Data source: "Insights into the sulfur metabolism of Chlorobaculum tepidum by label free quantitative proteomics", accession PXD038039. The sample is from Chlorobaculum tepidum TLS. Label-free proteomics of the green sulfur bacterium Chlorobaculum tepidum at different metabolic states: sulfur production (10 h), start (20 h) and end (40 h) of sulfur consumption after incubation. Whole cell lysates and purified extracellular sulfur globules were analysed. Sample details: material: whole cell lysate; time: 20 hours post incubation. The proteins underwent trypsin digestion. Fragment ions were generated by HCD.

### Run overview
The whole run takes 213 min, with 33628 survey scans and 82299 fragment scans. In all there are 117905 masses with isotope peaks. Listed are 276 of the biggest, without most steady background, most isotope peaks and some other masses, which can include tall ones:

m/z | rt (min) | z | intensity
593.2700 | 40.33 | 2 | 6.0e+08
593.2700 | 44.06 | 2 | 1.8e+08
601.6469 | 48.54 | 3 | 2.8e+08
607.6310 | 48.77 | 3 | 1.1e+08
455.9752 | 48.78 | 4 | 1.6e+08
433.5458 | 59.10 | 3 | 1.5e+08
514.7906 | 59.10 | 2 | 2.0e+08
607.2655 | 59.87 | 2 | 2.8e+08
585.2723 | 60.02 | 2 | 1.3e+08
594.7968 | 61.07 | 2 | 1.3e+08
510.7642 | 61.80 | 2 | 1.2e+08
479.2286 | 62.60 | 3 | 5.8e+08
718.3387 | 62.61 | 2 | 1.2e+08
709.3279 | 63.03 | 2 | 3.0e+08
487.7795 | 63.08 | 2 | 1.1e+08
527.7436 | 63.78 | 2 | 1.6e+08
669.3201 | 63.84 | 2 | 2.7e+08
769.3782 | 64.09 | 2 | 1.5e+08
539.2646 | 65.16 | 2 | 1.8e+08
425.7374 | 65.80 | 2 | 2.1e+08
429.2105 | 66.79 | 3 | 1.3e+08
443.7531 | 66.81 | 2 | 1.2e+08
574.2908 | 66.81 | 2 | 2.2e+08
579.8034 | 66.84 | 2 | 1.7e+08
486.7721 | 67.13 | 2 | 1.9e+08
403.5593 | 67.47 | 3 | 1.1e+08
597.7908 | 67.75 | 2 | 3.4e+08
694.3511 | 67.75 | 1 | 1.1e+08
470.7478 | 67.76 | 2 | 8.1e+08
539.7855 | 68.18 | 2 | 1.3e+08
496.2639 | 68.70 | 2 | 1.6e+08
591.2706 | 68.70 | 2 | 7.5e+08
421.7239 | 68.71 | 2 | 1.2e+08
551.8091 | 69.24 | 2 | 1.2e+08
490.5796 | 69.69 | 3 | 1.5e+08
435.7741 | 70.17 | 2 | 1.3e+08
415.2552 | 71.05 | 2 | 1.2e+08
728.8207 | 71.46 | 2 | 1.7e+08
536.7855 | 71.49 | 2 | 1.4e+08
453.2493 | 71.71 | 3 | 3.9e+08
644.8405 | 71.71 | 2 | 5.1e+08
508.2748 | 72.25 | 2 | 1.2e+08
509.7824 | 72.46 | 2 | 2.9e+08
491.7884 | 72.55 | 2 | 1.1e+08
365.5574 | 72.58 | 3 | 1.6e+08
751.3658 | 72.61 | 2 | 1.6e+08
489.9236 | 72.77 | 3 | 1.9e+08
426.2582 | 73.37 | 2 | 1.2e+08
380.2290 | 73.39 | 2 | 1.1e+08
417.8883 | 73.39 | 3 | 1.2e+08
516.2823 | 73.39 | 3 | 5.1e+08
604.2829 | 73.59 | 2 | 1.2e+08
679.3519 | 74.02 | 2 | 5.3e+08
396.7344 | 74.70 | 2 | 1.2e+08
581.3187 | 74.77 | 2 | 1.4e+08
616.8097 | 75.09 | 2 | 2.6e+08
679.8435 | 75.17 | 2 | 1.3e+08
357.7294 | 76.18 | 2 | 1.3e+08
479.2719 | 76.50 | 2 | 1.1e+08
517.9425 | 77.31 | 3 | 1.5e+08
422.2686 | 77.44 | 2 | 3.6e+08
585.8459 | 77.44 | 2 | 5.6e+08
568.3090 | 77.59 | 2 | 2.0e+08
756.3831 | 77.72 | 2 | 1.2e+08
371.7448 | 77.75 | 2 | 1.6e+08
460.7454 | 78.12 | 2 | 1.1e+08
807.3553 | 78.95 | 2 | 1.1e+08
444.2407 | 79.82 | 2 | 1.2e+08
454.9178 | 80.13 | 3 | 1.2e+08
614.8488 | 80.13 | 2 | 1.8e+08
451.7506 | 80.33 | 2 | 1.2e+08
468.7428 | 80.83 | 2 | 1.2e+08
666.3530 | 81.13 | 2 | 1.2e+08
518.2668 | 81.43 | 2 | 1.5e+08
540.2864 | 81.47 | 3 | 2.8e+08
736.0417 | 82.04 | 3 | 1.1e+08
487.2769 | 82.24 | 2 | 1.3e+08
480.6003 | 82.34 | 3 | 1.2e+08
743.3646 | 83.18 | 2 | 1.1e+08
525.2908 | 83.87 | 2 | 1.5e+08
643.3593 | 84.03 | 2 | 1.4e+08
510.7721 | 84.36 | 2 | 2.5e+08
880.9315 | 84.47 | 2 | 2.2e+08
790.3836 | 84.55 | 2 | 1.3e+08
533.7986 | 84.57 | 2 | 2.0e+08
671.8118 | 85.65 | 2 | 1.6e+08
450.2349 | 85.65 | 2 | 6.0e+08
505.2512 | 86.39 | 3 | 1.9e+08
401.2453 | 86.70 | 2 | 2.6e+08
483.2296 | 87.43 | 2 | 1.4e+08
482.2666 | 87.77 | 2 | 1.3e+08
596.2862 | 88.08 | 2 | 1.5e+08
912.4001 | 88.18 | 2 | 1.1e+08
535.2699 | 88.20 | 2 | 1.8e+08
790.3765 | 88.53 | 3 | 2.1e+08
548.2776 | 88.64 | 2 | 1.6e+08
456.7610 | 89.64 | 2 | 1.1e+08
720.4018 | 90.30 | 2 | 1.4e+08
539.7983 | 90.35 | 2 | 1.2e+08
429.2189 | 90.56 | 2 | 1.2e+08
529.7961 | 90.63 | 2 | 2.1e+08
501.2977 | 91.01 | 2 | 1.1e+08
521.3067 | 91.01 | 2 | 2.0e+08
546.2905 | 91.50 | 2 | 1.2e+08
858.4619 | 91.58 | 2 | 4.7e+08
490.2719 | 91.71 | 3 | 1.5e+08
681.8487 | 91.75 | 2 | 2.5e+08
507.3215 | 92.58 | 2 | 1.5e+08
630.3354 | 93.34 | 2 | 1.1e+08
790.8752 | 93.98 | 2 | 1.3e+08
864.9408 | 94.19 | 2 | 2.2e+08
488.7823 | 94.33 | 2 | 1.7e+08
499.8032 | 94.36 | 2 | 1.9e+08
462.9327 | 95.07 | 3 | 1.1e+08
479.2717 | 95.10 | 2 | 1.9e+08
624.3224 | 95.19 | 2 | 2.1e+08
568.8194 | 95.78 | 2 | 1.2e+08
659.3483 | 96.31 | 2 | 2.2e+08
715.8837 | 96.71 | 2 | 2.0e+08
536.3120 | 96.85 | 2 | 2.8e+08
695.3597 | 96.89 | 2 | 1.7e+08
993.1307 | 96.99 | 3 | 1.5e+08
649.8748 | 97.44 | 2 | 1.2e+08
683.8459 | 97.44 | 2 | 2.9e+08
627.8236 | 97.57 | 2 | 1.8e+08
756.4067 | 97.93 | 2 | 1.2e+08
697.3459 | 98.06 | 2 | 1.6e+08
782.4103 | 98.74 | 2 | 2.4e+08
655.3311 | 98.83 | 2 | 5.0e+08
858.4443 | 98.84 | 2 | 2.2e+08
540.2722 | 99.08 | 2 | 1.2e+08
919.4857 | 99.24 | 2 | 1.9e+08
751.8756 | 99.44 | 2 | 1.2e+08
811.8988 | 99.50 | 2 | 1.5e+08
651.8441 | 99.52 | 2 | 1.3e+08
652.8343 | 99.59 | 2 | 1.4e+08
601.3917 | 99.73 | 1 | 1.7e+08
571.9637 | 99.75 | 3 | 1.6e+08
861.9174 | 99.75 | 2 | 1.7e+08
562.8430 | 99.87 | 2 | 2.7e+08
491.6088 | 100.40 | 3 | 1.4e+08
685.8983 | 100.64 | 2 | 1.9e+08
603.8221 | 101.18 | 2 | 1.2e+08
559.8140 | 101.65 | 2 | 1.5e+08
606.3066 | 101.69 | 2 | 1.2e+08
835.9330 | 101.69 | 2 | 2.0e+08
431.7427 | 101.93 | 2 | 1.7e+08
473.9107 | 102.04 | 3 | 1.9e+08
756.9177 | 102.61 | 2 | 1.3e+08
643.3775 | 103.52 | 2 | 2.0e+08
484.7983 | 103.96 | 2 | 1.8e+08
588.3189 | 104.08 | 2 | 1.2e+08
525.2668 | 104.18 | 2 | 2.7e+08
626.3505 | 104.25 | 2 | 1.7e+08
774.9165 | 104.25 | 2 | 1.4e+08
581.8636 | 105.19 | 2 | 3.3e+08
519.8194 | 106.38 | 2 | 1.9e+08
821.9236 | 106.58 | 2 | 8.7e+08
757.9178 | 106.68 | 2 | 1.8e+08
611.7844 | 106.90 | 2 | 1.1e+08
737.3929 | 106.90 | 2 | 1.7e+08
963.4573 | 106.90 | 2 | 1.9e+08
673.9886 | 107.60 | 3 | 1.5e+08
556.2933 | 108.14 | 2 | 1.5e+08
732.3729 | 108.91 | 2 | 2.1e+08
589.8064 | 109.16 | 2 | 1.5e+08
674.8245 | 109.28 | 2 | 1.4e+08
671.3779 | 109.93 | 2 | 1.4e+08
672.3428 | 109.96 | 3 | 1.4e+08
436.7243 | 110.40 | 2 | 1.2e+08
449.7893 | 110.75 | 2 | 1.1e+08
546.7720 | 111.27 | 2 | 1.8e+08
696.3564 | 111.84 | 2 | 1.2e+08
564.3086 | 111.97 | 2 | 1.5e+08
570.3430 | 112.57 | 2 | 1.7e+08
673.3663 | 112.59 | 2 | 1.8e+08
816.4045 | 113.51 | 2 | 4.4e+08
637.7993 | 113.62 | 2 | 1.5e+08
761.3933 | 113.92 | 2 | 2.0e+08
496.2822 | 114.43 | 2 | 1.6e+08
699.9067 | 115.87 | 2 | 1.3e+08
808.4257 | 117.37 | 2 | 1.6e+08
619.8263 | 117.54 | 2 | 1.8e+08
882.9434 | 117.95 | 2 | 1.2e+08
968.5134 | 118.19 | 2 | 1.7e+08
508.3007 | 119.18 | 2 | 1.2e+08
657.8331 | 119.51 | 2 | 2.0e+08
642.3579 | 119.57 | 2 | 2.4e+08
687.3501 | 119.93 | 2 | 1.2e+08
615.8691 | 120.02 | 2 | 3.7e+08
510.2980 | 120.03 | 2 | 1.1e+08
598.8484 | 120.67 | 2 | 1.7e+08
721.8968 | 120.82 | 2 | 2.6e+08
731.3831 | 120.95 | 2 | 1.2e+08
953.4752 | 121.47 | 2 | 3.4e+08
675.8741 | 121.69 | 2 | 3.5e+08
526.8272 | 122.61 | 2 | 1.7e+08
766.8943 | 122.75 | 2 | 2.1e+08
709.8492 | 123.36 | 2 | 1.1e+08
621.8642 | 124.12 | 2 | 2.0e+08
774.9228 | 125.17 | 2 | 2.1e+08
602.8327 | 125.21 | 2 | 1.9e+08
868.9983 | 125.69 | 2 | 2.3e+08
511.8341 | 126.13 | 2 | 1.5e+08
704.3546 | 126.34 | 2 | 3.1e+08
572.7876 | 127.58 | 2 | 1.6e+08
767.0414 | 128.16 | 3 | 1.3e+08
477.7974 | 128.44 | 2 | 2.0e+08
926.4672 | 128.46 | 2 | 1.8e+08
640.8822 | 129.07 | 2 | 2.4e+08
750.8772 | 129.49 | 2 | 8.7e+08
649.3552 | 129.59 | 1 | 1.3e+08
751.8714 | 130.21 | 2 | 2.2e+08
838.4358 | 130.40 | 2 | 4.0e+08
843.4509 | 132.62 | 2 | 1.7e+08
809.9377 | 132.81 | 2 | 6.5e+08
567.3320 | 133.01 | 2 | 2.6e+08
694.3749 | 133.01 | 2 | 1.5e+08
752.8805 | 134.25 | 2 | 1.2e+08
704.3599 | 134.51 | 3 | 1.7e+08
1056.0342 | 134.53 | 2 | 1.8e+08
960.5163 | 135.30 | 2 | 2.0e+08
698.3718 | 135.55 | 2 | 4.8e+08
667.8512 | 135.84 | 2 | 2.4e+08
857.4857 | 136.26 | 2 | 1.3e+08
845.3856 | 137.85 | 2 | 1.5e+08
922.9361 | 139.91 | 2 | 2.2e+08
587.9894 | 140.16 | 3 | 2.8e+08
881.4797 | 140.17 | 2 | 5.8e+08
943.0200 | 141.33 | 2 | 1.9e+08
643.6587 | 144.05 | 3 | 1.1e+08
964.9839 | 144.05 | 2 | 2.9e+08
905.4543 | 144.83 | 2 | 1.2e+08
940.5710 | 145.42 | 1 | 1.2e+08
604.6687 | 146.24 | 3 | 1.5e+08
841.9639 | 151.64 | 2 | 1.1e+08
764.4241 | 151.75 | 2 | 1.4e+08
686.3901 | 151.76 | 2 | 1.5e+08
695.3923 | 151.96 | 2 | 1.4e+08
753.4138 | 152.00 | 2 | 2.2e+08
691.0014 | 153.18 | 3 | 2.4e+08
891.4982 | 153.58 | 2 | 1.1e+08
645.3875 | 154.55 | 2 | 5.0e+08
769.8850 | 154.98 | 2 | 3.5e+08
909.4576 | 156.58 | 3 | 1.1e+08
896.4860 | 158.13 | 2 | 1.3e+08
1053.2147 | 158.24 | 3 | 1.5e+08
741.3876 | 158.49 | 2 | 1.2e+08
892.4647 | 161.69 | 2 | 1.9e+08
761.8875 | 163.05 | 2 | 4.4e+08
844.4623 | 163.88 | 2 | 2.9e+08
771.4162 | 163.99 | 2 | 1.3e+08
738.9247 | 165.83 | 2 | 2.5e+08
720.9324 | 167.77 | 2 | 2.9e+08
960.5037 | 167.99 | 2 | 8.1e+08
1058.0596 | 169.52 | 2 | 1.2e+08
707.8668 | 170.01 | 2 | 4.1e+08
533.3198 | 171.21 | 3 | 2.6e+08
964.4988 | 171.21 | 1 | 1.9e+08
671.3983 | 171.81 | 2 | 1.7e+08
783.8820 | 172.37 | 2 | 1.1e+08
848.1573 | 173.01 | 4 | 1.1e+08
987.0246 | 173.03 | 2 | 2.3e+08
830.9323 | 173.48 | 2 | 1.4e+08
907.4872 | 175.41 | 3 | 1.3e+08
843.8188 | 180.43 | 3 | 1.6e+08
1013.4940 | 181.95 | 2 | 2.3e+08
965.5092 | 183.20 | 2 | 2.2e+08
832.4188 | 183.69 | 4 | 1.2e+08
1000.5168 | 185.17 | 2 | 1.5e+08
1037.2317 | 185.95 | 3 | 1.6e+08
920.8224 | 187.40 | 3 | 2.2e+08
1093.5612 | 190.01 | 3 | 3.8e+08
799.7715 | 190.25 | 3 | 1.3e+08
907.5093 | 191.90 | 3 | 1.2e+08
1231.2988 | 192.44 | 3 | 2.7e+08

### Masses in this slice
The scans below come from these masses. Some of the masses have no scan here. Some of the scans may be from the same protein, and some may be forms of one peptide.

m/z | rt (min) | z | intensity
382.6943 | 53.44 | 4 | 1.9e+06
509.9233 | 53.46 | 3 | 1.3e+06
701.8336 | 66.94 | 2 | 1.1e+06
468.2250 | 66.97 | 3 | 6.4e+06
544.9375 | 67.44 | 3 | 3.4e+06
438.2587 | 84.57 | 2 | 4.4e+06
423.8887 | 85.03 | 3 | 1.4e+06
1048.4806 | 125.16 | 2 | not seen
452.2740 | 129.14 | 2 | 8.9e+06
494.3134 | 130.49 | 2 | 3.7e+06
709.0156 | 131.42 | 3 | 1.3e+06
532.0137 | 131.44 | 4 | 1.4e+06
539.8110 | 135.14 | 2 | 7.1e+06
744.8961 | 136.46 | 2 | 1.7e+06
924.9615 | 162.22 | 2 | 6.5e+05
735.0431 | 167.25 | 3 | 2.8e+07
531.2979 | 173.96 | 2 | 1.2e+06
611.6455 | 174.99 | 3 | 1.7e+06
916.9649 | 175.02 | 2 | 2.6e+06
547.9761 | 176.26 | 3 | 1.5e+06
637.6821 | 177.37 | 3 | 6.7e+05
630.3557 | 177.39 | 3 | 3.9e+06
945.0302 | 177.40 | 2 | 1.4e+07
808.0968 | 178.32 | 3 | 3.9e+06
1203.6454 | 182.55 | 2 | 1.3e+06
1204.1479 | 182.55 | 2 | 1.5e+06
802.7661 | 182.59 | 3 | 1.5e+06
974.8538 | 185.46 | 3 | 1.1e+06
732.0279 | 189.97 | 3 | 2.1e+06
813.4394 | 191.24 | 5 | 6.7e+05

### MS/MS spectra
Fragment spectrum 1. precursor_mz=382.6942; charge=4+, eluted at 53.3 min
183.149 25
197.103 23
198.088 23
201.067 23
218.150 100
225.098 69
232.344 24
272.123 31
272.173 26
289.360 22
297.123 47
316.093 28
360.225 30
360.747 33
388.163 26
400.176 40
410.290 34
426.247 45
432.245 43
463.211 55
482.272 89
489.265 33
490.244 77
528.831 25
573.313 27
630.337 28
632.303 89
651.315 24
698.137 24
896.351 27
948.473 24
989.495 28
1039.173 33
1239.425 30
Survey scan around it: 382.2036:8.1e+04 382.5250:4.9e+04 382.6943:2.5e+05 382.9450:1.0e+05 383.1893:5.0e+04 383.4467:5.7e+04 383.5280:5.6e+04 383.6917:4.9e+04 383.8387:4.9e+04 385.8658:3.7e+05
Explained peaks:
218.15	y2 +AK
360.23	y4 +AA
489.27	y5 +E
989.50	y9
Peptide: VGSASHYSHLEAAAK (confidence 90%)

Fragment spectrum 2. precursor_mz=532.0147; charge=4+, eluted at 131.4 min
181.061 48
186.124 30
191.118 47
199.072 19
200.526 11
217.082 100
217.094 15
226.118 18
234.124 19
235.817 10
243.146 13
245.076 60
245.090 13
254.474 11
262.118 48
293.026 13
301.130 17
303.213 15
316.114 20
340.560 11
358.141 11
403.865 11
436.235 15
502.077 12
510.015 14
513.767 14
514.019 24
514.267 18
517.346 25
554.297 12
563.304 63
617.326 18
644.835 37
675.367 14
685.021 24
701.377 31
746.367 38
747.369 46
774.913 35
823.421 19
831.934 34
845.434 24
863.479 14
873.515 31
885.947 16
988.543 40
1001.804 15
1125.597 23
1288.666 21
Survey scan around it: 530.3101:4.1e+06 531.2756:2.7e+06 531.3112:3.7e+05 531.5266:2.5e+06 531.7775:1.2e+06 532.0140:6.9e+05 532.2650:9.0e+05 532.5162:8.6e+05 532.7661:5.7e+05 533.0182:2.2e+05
Explained peaks:
303.21	y2 +KR
517.35	y4 +TL
873.52	y7 +NLE
988.54	y8 +D
1125.60	y9 +H
563.30	y9^2
1288.67	y10 +Y
644.84	y10^2
701.38	y11^2 +I
774.91	y12^2 +F
831.93	y13^2 +N
245.08	b2 +DE
316.11	b3 +A
554.30	y9-H2O^2
823.42	y13-NH3^2
217.08	a2
234.12	int FN-CO
262.12	int FN
301.13	int YH
Peptide: DEAFNFIYHDNLETLKR (confidence 99%)
Probable co-eluting peptide: APGKYEEFLNKVEADANVK, 4+, precursor 531.28. Ions: b3 226.12, y6 617.33, y7 746.37, y8 845.43

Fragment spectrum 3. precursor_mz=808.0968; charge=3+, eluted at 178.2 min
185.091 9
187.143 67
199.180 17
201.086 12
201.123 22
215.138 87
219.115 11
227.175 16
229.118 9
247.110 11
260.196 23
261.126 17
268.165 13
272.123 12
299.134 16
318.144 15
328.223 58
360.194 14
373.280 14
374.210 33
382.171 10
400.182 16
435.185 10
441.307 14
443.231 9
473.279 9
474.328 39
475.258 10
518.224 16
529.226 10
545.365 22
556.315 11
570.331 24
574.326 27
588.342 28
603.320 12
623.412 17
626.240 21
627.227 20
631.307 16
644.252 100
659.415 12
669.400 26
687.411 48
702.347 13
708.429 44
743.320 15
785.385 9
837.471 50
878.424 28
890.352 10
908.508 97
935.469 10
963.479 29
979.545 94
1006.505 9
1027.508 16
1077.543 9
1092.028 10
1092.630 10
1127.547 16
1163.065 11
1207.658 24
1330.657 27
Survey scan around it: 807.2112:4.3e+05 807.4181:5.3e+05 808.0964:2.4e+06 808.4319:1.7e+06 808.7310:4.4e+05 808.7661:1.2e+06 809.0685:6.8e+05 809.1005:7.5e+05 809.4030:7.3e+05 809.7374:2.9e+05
Explained peaks:
260.20	y2 +LK
373.28	y3 +L
187.14	y3^2
474.33	y4 +T
545.37	y5 +A
708.43	y6 +Y
837.47	y7 +E
908.51	y8 +A
979.55	y9 +A
1092.63	y10 +I
1207.66	y11 +D
215.14	b2 +TL
328.22	b3 +L
441.31	b4 +I
588.34	b5 +M(ox)
687.41	b6 +V
1330.66	b12
570.33	b5-H2O
623.41	b6-CH4SO
669.40	b6-H2O
659.42	a6
185.09	int PS
199.18	int LL-CO
201.09	int AE
201.12	int DI-CO
219.12	int M(ox)V-CO
227.18	int LL
229.12	int DI
247.11	int M(ox)V
261.13	int IM(ox)
272.12	int AAE
299.13	int PSN
360.19	int IM(ox)V
374.21	int LIM(ox)
400.18	int PSNT
435.19	int AAEY
473.28	int LIM(ox)V
529.23	int PSNTE
644.25	int PSNTED
Peptide: TLLIM(ox)VPSNTEDIAAEYATLLK (confidence 99%)

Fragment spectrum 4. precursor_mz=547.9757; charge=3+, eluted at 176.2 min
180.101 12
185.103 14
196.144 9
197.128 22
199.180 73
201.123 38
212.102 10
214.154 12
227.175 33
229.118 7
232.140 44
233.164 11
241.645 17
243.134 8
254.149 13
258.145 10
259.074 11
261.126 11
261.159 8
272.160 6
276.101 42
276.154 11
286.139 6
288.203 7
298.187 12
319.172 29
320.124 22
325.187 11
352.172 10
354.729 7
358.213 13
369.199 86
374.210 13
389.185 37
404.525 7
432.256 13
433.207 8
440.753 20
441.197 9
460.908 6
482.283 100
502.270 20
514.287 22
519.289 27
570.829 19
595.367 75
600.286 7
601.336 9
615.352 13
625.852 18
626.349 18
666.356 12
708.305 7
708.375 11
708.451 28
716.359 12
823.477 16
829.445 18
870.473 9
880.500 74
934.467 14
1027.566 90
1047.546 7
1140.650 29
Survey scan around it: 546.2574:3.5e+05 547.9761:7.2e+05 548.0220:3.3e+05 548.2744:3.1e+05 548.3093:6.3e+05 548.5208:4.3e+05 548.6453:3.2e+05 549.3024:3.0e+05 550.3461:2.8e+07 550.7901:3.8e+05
Explained peaks: none
Peptide: no reliable match

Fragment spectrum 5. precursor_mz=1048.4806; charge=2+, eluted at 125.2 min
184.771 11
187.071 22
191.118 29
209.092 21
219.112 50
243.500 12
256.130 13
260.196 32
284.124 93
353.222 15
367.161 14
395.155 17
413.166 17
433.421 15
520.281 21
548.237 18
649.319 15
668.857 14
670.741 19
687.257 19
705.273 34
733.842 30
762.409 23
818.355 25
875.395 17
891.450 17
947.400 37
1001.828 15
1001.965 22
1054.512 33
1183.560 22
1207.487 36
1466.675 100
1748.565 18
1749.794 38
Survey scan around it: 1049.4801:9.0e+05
Explained peaks:
260.20	y2 +LK
520.28	y4 +ME
649.32	y5 +E
762.41	y6 +L
891.45	y7 +E
1054.51	y8 +Y
1183.56	y9 +E
1466.68	y12 +PGE
733.84	y12^2
1749.79	y15 +PGE
875.40	y15^2
219.11	b2 +FA
818.36	y14-NH3^2
191.12	a2
187.07	int GE
284.12	int PGE
413.17	int EPGE
705.27	int PGEEYE
Peptide: FAQPGEPGEEYELEMELK (confidence 99%)

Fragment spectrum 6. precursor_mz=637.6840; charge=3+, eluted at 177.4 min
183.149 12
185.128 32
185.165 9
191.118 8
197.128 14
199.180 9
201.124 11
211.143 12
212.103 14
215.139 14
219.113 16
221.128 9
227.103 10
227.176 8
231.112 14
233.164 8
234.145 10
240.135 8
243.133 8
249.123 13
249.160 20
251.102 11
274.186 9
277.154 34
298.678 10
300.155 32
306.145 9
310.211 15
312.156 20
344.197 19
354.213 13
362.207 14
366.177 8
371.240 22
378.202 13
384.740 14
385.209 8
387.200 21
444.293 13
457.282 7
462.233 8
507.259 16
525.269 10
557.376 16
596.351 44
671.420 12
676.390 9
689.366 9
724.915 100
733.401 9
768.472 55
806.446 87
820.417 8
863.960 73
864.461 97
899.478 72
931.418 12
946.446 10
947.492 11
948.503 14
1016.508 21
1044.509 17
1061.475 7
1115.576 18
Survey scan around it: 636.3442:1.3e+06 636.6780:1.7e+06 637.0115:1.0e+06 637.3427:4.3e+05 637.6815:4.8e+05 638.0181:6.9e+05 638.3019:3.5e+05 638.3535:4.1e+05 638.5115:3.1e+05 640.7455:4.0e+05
Explained peaks: none
Peptide: unidentified

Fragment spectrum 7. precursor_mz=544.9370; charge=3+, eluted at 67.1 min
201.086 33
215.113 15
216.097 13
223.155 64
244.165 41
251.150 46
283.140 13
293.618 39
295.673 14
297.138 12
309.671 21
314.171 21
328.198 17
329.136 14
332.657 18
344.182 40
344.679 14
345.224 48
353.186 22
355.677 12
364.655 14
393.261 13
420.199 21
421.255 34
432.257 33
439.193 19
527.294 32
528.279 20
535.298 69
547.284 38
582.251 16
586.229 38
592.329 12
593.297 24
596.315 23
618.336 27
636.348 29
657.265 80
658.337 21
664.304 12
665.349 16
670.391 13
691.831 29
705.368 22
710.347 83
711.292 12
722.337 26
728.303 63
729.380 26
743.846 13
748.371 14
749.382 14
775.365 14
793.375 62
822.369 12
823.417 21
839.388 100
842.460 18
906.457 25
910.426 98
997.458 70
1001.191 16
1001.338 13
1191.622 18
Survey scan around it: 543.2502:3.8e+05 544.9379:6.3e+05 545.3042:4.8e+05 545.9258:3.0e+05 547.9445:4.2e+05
Explained peaks:
432.26	y3 +REK
547.28	y4 +D
710.35	y5 +Y
355.68	y5^2
839.39	y6 +E
420.20	y6^2
910.43	y7 +A
997.46	y8 +S
691.83	y12^2
748.37	y13^2 +L
251.15	b2 +HL
421.26	b4 +GL
535.30	b5 +N
636.35	b6 +T
743.85	b13^2
822.37	y6-NH3
618.34	b6-H2O
309.67	b6-H2O^2
705.37	b7-H2O
353.19	b7-H2O^2
223.16	a2
393.26	a4
201.09	int AE
216.10	int NT
Peptide: HLGLNTSAEYDREK (confidence 99%)

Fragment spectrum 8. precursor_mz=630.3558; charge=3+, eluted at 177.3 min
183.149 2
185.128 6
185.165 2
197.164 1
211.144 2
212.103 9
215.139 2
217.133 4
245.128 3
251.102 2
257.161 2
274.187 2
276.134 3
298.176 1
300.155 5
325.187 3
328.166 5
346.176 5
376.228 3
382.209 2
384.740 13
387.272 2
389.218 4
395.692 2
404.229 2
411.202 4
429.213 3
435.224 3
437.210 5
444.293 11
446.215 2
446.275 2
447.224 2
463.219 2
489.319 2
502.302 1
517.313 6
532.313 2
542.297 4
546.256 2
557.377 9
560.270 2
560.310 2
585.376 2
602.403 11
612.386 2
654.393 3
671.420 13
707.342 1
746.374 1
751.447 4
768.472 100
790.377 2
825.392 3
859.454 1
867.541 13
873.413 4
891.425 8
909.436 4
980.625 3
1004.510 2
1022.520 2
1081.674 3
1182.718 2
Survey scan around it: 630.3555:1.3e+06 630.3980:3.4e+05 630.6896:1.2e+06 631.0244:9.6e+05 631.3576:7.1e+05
Explained peaks:
274.19	y2 +VR
387.27	y3 +I
444.29	y4 +G
557.38	y5 +L
671.42	y6 +N
768.47	y7 +P
384.74	y7^2
867.54	y8 +V
980.63	y9 +L
1081.67	y10 +T
1182.72	y11 +T
185.13	b2 +IA
300.16	b3 +D
463.22	b4 +Y
560.27	b5 +P
707.34	b6 +F
909.44	b8 +TT
1022.52	b9 +L
257.16	y2-NH3
654.39	y6-NH3
751.45	y7-NH3
376.23	y7-NH3^2
790.38	b7-H2O
891.43	b8-H2O
1004.51	b9-H2O
435.22	a4
212.10	int PN
215.14	int TL
217.13	int PF-CO
245.13	int PF
325.19	int PNL
328.17	int PFT-H2O
346.18	int PFT
382.21	int PNLG
447.22	int PFTT
560.31	int PFTTL
Peptide: IADYPFTTLVPNLGIVR (confidence 99%)

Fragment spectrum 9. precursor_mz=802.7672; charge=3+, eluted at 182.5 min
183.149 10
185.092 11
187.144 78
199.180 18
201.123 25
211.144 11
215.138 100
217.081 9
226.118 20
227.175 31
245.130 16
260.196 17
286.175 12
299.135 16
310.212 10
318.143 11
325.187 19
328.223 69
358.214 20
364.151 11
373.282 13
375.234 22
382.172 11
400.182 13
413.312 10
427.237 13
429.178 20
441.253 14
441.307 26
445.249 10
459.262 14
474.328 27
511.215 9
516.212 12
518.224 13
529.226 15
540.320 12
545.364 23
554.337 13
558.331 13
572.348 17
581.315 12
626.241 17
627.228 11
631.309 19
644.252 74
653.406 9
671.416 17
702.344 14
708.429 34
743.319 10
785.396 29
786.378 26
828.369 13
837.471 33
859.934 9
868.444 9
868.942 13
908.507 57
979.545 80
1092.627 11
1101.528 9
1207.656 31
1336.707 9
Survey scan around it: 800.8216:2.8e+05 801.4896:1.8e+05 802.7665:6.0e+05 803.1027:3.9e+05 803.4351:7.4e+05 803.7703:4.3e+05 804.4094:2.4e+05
Against scan 3, the neutral mass is about 15.99 Da lighter. Recurring here: that scan's y4, y5, y6, y7, y8, y9, y10 and y11. Moved by the same mass: that scan's b5 to 572.35, b6 to 671.42.
Explained peaks:
260.20	y2 +LK
373.28	y3 +L
187.14	y3^2
474.33	y4 +T
545.36	y5 +A
708.43	y6 +Y
837.47	y7 +E
908.51	y8 +A
979.55	y9 +A
1092.63	y10 +I
1207.66	y11 +D
1336.71	y12 +E
868.44	y16^2
215.14	b2 +TL
328.22	b3 +L
441.31	b4 +I
572.35	b5 +M
671.42	b6 +V
859.93	y16-NH3^2
310.21	b3-H2O
554.34	b5-H2O
653.41	b6-H2O
413.31	a4
185.09	int PS
199.18	int LL-CO
227.18	int LL
245.13	int IM
286.18	int ATL
299.14	int PSN
358.21	int LIM
364.15	int AEY
400.18	int PSNT
441.25	int IMVP
529.23	int PSNTE
644.25	int PSNTED
868.94	y16^2 M+1
Peptide: TLLIMVPSNTEDIAAEYATLLK (confidence 99%)

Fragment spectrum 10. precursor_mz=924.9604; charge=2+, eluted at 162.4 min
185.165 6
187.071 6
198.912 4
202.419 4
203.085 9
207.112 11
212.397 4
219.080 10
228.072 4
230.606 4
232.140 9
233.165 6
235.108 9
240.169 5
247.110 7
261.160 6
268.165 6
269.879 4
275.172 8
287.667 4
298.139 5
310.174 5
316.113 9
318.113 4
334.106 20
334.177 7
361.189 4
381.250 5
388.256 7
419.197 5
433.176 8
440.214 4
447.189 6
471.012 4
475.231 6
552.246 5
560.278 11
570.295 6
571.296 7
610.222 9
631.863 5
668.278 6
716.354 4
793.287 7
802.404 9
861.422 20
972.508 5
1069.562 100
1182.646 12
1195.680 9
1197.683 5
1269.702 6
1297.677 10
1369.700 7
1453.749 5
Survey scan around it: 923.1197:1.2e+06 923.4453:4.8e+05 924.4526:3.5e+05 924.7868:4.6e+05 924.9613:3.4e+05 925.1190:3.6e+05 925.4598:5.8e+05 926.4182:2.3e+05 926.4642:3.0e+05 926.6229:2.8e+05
Explained peaks:
232.14	y2 +GR
560.28	y6
802.40	y8 +IE
972.51	y10 +GI
1069.56	y11 +P
1182.65	y12 +I
1297.68	y13 +D
235.11	b2 +SF
334.18	b3 +V
552.25	b5 +M(ox)A
207.11	a2
187.07	int AD
219.08	int M(ox)A
247.11	int VM(ox)
268.17	int IPG
334.11	int M(ox)AD
381.25	int IPGI
433.18	int VM(ox)AD
447.19	int M(ox)ADI
Peptide: SFVM(ox)ADIPGIIEGAAEGR (confidence 99%)

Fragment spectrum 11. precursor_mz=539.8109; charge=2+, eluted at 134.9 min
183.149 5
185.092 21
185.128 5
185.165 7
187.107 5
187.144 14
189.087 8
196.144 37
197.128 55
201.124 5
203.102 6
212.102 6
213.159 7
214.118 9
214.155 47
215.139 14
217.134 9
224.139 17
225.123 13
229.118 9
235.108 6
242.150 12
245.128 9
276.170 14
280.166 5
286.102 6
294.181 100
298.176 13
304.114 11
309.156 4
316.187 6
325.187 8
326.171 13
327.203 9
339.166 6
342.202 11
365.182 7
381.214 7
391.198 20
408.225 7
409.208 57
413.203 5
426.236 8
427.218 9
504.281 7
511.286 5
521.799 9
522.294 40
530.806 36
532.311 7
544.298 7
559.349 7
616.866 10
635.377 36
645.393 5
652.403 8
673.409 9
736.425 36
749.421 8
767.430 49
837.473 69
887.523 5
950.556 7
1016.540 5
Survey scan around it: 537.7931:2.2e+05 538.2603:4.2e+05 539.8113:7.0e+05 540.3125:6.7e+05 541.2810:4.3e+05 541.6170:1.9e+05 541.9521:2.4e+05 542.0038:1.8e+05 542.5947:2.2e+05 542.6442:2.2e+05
Explained peaks:
294.18	y2 +FK
409.21	y3 +D
522.29	y4 +L
635.38	y5 +L
736.43	y6 +T
837.47	y7 +T
950.56	y8 +L
242.15	b2 +QL
276.17	y2-H2O
391.20	y3-H2O
504.28	y4-H2O
224.14	b2-H2O
225.12	b2-NH3
325.19	b3-H2O
326.17	b3-NH3
426.24	b4-H2O
427.22	b4-NH3
652.40	b6-H2O
767.43	b7-H2O
214.16	a2
530.81	precursor-H2O^2
185.09	int TT-H2O
187.14	int LT-CO
197.13	int LT-H2O
201.12	int LD-CO
203.10	int TT
215.14	int LT
229.12	int LD
298.18	int LTT-H2O
316.19	int LTT
342.20	int LLD
Peptide: QLTTLLDFK (confidence 99%)

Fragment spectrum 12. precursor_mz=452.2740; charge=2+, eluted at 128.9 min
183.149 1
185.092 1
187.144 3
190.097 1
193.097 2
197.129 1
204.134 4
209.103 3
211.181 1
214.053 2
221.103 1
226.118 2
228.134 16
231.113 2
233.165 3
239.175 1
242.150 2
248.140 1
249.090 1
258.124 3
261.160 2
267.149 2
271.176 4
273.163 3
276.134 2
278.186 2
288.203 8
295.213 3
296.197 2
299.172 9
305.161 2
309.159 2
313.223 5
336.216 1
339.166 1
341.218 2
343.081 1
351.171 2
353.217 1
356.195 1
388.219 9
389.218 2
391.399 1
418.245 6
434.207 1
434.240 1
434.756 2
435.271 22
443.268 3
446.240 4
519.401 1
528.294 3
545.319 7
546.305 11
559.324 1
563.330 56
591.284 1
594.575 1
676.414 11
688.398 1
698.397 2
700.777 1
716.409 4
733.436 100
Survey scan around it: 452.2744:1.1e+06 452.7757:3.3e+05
Explained peaks:
288.20	y2 +LR
435.27	y3 +F
563.33	y4 +Q
676.41	y5 +I
733.44	y6 +G
228.13	b3 +GLG
341.22	b4 +I
271.18	y2-NH3
418.25	y3-NH3
545.32	y4-H2O
546.31	y4-NH3
716.41	y6-NH3
313.22	a4
443.27	precursor-H2O^2
233.17	int FL-CO
242.15	int IQ
248.14	int QF-CO
261.16	int FL
276.13	int QF
299.17	int GIQ
389.22	int IQF
446.24	int GIQF
Peptide: GLGIQFLR (confidence 99%)

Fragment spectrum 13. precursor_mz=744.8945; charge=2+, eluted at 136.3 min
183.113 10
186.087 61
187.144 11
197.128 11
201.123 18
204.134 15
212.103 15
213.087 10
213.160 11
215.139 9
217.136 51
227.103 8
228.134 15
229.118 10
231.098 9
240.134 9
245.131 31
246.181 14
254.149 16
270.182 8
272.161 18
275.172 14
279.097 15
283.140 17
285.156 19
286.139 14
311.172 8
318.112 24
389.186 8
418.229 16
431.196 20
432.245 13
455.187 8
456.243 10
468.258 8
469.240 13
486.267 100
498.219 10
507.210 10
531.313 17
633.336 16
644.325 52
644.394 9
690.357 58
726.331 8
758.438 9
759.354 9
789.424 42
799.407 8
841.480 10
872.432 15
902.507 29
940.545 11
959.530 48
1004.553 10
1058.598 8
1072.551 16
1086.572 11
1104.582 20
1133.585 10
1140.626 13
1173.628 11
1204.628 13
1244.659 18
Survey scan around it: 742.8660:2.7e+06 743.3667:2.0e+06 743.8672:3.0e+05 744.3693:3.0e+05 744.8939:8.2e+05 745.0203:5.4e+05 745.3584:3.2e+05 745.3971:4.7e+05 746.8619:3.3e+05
Explained peaks:
204.13	y2 +GK
275.17	y3 +A
486.27	y5 +PN
633.34	y6 +F
690.36	y7 +G
789.42	y8 +V
902.51	y9 +L
959.53	y10 +G
1058.60	y11 +V
1173.63	y12 +D
1244.66	y13 +A
245.13	b2 +LM
431.20	b4 +AD
469.24	y5-NH3
217.14	a2
212.10	int PN
213.16	int LV
270.18	int VGL
283.14	int PNA
286.14	int ADV
318.11	int MAD
Peptide: LMADVGLVGFPNAGK (confidence 99%)
Probable co-eluting peptide: ANVAEVM(ox)NIIGDVK, 2+, precursor 744.89. Ions: b2 186.09, y2 246.18, b3 285.16, y4 418.23, y5 531.31, y6 644.39, y7 758.44, y10 1133.59, y11 1204.63

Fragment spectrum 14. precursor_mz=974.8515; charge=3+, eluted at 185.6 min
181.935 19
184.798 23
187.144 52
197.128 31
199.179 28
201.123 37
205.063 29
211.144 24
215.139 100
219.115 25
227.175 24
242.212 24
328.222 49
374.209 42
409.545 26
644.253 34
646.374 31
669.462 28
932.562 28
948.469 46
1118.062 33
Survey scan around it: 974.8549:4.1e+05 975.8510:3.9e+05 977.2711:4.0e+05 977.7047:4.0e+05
Explained peaks:
646.37	y5
1118.06	y20^2
215.14	b2 +TL
328.22	b3 +L
197.13	b2-H2O
187.14	a2
199.18	int LL-CO
227.18	int LL
374.21	int LIM(ox)
644.25	int PSNTED
Peptide: TLLIM(ox)VPSNTEDIAAEYATLLKELEK as its M+1 isotope (confidence 60%); alternatively another sequence or form (confidence 40%)

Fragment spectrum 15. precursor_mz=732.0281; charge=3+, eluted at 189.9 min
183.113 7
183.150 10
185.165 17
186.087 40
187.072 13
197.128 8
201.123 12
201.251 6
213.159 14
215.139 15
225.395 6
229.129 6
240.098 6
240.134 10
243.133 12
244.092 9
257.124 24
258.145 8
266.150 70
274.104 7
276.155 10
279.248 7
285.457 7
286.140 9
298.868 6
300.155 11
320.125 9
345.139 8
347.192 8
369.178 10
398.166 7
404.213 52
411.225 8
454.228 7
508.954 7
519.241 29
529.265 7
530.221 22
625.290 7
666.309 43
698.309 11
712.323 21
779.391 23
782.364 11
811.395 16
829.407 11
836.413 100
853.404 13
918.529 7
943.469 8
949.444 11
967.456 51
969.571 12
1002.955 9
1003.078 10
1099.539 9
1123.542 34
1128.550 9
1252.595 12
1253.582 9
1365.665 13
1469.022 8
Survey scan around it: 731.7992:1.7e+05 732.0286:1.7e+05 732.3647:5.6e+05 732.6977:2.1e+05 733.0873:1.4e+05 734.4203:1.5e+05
Explained peaks:
276.16	y2 +EK
347.19	y3 +A
404.21	y4 +G
519.24	y5 +D
666.31	y6 +F
779.39	y7 +L
836.41	y8 +G
967.46	y9 +M
1123.54	y11 +GV
1252.60	y12 +E
1365.67	y13 +I
186.09	b2 +NA
257.12	b3 +A
530.22	b6 +SAD
829.41	b9 +ISV
1128.55	b12 +IEG
258.15	y2-H2O
949.44	y9-H2O
240.10	b3-NH3
398.17	b5-NH3
625.29	b7-H2O
712.32	b8-H2O
811.40	b9-H2O
229.13	a3
183.11	int IS-H2O
185.17	int VI-CO
187.07	int AD
201.12	int IS
213.16	int VI
215.14	int IE-CO
243.13	int IE
244.09	int DGA
274.10	int SAD
286.14	int EGV
300.16	int ADI
320.13	int FDG
345.14	int ASAD
Peptide: NAASADISVIEGVMGLFDGAEK (confidence 99%)

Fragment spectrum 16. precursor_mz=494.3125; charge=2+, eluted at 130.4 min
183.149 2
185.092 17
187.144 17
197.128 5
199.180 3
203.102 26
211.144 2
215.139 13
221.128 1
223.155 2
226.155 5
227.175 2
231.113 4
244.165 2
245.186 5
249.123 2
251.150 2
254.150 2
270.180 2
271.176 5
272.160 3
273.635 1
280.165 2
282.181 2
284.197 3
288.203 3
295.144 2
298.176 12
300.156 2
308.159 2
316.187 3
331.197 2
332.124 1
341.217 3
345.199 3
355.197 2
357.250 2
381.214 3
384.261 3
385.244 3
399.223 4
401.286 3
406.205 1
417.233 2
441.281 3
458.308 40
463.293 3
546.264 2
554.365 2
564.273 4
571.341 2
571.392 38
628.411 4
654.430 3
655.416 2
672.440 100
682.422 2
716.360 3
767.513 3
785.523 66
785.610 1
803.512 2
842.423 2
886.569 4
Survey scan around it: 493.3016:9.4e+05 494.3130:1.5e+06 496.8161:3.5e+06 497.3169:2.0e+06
Explained peaks:
288.20	y2 +LR
401.29	y3 +L
458.31	y4 +G
571.39	y5 +L
672.44	y6 +T
785.52	y7 +I
886.57	y8 +T
203.10	b2 +TT
316.19	b3 +I
417.23	b4 +T
271.18	y2-NH3
384.26	y3-NH3
441.28	y4-NH3
554.37	y5-NH3
654.43	y6-H2O
655.42	y6-NH3
767.51	y7-H2O
185.09	b2-H2O
298.18	b3-H2O
399.22	b4-H2O
187.14	int TI-CO
197.13	int TI-H2O
199.18	int LL-CO
215.14	int TI
227.18	int LL
254.15	int TLG-H2O
272.16	int TLG
284.20	int LGL
385.24	int ITLG
Peptide: TTITLGLLR (confidence 99%)

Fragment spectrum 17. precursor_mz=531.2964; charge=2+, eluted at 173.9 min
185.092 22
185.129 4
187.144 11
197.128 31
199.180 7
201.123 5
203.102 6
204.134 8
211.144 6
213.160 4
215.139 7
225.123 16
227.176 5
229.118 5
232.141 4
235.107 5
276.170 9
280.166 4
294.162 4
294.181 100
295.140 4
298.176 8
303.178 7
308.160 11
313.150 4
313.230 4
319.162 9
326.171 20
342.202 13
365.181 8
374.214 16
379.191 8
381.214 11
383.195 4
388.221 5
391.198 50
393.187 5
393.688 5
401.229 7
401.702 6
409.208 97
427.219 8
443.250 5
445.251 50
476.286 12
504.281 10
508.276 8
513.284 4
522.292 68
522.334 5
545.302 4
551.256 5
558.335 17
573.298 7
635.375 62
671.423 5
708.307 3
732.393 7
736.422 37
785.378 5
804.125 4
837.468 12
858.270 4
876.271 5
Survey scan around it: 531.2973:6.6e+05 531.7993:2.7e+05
Against scan 11, the neutral mass is about 17.03 Da lighter. Recurring here: that scan's y2, y3, y4, y5, y6 and y7. Moved by the same mass: scan 11's b2 to 225.12.
Explained peaks:
294.18	y2 +FK
409.21	y3 +D
522.29	y4 +L
635.38	y5 +L
736.42	y6 +T
837.47	y7 +T
225.12	b2 +(pyro)-QL
326.17	b3 +T
427.22	b4 +T
276.17	y2-H2O
391.20	y3-H2O
504.28	y4-H2O
308.16	b3-H2O
197.13	a2
298.18	a3
185.09	int TT-H2O
187.14	int LT-CO
199.18	int LL-CO
201.12	int LD-CO
203.10	int TT
215.14	int LT
227.18	int LL
229.12	int LD
342.20	int LLD
443.25	int TLLD
Peptide: (pyro)-QLTTLLDFK (confidence 99%)

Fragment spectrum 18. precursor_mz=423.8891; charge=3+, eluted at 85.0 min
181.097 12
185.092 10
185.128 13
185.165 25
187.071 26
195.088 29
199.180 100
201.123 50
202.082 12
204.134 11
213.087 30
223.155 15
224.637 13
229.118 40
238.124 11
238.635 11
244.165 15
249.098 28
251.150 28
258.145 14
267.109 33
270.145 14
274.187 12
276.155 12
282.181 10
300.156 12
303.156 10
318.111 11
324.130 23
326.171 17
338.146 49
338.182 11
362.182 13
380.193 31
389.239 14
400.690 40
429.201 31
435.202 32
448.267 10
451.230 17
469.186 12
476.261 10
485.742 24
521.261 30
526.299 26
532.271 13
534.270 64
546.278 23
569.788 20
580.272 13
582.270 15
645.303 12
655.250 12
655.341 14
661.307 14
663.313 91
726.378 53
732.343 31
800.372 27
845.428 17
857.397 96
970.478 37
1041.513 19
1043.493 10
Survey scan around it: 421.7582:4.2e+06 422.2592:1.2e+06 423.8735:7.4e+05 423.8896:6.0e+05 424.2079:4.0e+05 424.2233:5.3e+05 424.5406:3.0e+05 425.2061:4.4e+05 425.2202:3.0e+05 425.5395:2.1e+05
Explained peaks:
276.16	y2 +EK
389.24	y3 +I
526.30	y4 +H
655.34	y5 +E
726.38	y6 +A
258.15	y2-H2O
569.79	y10-H2O^2
199.18	a2
Peptide: LIDAMAEHIEK (confidence 99%)
Probable co-eluting peptide: MPALGHEVMER, 3+, precursor 423.87. Ions: y3 435.20, y4 534.27, y5 663.31, y6 800.37, y7 857.40, y8 970.48, y9 1041.51

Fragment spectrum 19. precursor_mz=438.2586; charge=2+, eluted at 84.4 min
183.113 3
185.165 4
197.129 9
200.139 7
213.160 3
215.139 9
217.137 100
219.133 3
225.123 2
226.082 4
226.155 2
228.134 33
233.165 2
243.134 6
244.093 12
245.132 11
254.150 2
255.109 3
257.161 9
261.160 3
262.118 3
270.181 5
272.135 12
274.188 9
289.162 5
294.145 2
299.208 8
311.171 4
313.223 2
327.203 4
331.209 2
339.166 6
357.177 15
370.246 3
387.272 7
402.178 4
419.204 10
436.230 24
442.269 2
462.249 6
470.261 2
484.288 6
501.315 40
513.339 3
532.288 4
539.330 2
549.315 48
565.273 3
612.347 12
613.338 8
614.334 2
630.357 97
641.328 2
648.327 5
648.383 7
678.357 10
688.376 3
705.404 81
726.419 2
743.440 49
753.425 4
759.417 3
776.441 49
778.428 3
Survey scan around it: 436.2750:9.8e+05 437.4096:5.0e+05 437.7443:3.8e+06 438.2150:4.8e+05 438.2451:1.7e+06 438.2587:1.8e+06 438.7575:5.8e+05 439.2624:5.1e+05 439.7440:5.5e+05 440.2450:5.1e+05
Explained peaks:
289.16	y2 +NR
436.23	y3 +F
549.32	y4 +I
648.38	y5 +V
705.40	y6 +G
776.44	y7 +A
228.13	b3 +VAG
327.20	b4 +V
272.14	y2-NH3
419.20	y3-NH3
532.29	y4-NH3
688.38	y6-NH3
759.42	y7-NH3
200.14	a3
299.21	a4
270.18	int GVI
Peptide: VAGVIFNR (confidence 99%)
Probable co-eluting peptide: MLENIVR, 2+, precursor 437.74. Ions: b2 245.13, y2 274.19, y3 387.27, y4 501.32, y5 630.36, y6 743.44

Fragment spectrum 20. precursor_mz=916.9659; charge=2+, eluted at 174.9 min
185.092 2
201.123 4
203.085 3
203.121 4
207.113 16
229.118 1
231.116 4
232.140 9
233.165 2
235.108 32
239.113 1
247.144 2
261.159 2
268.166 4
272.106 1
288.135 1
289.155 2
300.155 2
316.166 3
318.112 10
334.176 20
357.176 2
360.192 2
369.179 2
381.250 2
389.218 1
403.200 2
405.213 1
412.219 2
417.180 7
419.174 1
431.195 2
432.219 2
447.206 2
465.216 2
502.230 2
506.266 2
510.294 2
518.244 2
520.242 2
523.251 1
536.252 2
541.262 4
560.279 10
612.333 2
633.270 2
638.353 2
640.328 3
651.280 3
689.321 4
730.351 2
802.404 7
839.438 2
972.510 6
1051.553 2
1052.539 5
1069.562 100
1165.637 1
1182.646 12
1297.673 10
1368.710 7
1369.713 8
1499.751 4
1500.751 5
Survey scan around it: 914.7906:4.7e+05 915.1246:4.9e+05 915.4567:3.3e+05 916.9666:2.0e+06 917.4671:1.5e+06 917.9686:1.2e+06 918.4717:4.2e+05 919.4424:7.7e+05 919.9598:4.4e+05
Against scan 10, the neutral mass is about 15.99 Da lighter. The peaks in common include scan 10's b3, y2, y6, y8, y10, y11, y12 and y13. Moved by the same mass: that scan's b5 to 536.25.
Explained peaks:
232.14	y2 +GR
432.22	y4 +AE
560.28	y6 +GA
689.32	y7 +E
802.40	y8 +I
972.51	y10 +GI
1069.56	y11 +P
1182.65	y12 +I
1297.67	y13 +D
1368.71	y14 +A
1499.75	y15 +M
235.11	b2 +SF
334.18	b3 +V
465.22	b4 +M
536.25	b5 +A
651.28	b6 +D
1051.55	y11-H2O
1052.54	y11-NH3
316.17	b3-H2O
447.21	b4-H2O
518.24	b5-H2O
633.27	b6-H2O
207.11	a2
201.12	int DI-CO
203.09	int MA
203.12	int VM-CO
229.12	int DI
231.12	int VM
247.14	int FV
268.17	int IPG
300.16	int ADI
318.11	int MAD
381.25	int IPGI
417.18	int VMAD
431.20	int MADI
510.29	int PGIIE
1369.71	y14 M+1
1500.75	y15 M+1
Peptide: SFVMADIPGIIEGAAEGR (confidence 99%)

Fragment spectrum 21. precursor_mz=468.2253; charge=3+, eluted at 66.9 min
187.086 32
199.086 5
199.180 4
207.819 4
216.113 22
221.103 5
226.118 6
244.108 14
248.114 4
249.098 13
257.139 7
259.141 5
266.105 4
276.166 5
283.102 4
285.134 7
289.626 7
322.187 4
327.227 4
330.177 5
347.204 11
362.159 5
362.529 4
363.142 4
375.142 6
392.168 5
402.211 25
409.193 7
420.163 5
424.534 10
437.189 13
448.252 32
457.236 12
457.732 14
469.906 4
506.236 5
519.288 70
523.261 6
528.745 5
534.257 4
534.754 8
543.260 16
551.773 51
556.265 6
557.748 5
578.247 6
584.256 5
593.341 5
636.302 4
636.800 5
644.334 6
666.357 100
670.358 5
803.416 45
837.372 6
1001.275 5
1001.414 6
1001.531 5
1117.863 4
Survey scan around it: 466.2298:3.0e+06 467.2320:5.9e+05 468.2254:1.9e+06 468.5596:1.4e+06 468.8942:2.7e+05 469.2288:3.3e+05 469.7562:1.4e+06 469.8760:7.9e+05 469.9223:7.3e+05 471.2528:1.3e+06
Explained peaks:
276.17	y2 +TR
347.20	y3 +A
448.25	y4 +T
519.29	y5 +A
666.36	y6 +F
803.42	y7 +H
402.21	y7^2
523.26	y9^2 +NQ
551.77	y10^2 +G
259.14	y2-NH3
330.18	y3-NH3
457.24	y8-H2O^2
457.73	y8-NH3^2
543.26	y10-NH3^2
636.30	y11-NH3^2
216.11	int GW-CO
244.11	int GW
257.14	int HF-CO
285.13	int HF
437.19	int GNQH
636.80	y11-NH3^2 M+1
Peptide: GGWGNQHFATATR (confidence 99%)

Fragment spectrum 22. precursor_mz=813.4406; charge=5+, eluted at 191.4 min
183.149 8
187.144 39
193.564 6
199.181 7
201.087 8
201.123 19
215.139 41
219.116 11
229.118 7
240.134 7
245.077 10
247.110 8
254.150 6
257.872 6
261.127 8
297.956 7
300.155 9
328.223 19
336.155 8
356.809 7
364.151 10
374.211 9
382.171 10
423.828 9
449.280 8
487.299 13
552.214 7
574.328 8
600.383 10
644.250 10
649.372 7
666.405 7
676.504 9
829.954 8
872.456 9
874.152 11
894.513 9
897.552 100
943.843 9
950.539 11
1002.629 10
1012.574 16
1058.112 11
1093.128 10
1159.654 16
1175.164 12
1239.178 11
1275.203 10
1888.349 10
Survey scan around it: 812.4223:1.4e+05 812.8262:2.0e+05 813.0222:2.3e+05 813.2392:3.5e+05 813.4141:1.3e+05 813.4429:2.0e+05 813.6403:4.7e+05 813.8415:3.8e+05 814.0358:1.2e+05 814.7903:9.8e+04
Explained peaks:
487.30	y4
600.38	y5 +L
897.55	y8 +PSL
449.28	y8^2
1012.57	y9 +D
1159.65	y10 +F
829.95	y14^2
950.54	y16^2 +LK
1093.13	y19^2 +ATL
1239.18	y21^2 +EY
215.14	b2 +TL
328.22	b3 +L
187.14	a2
201.09	int AE
201.12	int SL
219.12	int M(ox)V-CO
229.12	int DI
245.08	int ED
247.11	int M(ox)V
261.13	int IM(ox)
300.16	int DIA
336.16	int YAT
364.15	int AEY
374.21	int LIM(ox)
644.25	int PSNTED
Peptide: TLLIM(ox)VPSNTEDIAAEYATLLKELEKFDPSLLSKPR as its M+1 isotope (confidence 85%); alternatively another sequence or form (confidence 15%)

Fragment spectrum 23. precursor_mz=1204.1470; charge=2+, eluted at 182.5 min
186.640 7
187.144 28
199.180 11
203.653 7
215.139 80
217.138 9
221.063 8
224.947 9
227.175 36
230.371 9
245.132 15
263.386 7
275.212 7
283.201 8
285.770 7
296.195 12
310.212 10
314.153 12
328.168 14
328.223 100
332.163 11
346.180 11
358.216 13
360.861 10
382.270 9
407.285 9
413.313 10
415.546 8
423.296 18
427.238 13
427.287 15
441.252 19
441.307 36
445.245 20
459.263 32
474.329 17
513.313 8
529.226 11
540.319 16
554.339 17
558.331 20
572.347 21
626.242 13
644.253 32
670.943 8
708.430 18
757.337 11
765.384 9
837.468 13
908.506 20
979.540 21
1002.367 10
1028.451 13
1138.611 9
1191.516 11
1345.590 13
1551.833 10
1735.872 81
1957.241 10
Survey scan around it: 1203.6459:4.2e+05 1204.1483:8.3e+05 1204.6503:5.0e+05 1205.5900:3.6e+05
Explained peaks:
474.33	y4
708.43	y6 +YA
837.47	y7 +E
908.51	y8 +A
979.54	y9 +A
1735.87	y16
215.14	b2 +TL
328.22	b3 +L
441.31	b4 +I
572.35	b5 +M
310.21	b3-H2O
423.30	b4-H2O
554.34	b5-H2O
187.14	a2
413.31	a4
199.18	int LL-CO
217.14	int IM-CO
227.18	int LL
245.13	int IM
328.17	int MVP
358.22	int LIM
441.25	int IMVP
529.23	int PSNTE
644.25	int PSNTED
Peptide: TLLIMVPSNTEDIAAEYATLLK as its M+1 isotope (confidence 90%)

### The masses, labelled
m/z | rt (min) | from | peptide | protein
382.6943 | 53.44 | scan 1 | VGSASHYSHLEAAAK | cbiA-1
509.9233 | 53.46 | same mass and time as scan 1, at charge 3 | VGSASHYSHLEAAAK | cbiA-1
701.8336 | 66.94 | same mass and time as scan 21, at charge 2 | GGWGNQHFATATR | obg
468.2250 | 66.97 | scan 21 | GGWGNQHFATATR | obg
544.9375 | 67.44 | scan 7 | HLGLNTSAEYDREK | cbiA-1
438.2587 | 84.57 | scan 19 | VAGVIFNR | cbiA-1
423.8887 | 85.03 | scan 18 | LIDAMAEHIEK | cbiA-1
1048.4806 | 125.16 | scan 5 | FAQPGEPGEEYELEMELK | obg
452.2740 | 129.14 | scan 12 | GLGIQFLR | obg
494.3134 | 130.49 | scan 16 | TTITLGLLR | cbiA-1
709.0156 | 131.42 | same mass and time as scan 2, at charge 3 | DEAFNFIYHDNLETLKR | cbiA-1
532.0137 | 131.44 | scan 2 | DEAFNFIYHDNLETLKR | cbiA-1
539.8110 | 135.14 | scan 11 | QLTTLLDFK | obg
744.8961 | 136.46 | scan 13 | LMADVGLVGFPNAGK | obg
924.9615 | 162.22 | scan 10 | SFVM(ox)ADIPGIIEGAAEGR | obg
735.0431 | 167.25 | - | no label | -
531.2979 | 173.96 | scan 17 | (pyro)-QLTTLLDFK | obg
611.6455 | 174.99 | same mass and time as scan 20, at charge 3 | SFVMADIPGIIEGAAEGR | obg
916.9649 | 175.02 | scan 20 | SFVMADIPGIIEGAAEGR | obg
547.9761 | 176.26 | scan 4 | no label | -
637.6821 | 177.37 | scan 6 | no label | -
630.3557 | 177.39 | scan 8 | IADYPFTTLVPNLGIVR | obg
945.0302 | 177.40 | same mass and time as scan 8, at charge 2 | IADYPFTTLVPNLGIVR | obg
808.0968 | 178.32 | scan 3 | TLLIM(ox)VPSNTEDIAAEYATLLK | obg
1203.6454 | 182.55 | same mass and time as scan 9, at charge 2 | TLLIMVPSNTEDIAAEYATLLK | obg
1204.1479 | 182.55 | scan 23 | TLLIMVPSNTEDIAAEYATLLK as its M+1 isotope | obg
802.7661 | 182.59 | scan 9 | TLLIMVPSNTEDIAAEYATLLK | obg
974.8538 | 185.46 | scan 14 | TLLIM(ox)VPSNTEDIAAEYATLLKELEK as its M+1 isotope (uncertain) | obg, if the peptide is right
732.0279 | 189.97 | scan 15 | NAASADISVIEGVMGLFDGAEK | cbiA-1
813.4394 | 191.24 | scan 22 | TLLIM(ox)VPSNTEDIAAEYATLLKELEKFDPSLLSKPR as its M+1 isotope | obg

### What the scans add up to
- Scans 1, 2, 7, 15, 16, 18 and 19: 7 peptides of Cobyrinate a,c-diamide synthase (cbiA-1, Q8KDW5). These scans cover residues 33-41, 98-119, 164-186, 208-232 and 269-285 of its 459 residues.
- Scans 3, 5, 8, 9, 10, 11, 12, 13, 17, 20, 21, 22 and 23: 9 peptides of GTPase Obg (obg, Q8KAF0). These scans cover residues 52-60, 123-135, 140-172, 186-202, 208-233 and 240-275 of its 335 residues. Scan 14 may belong here too.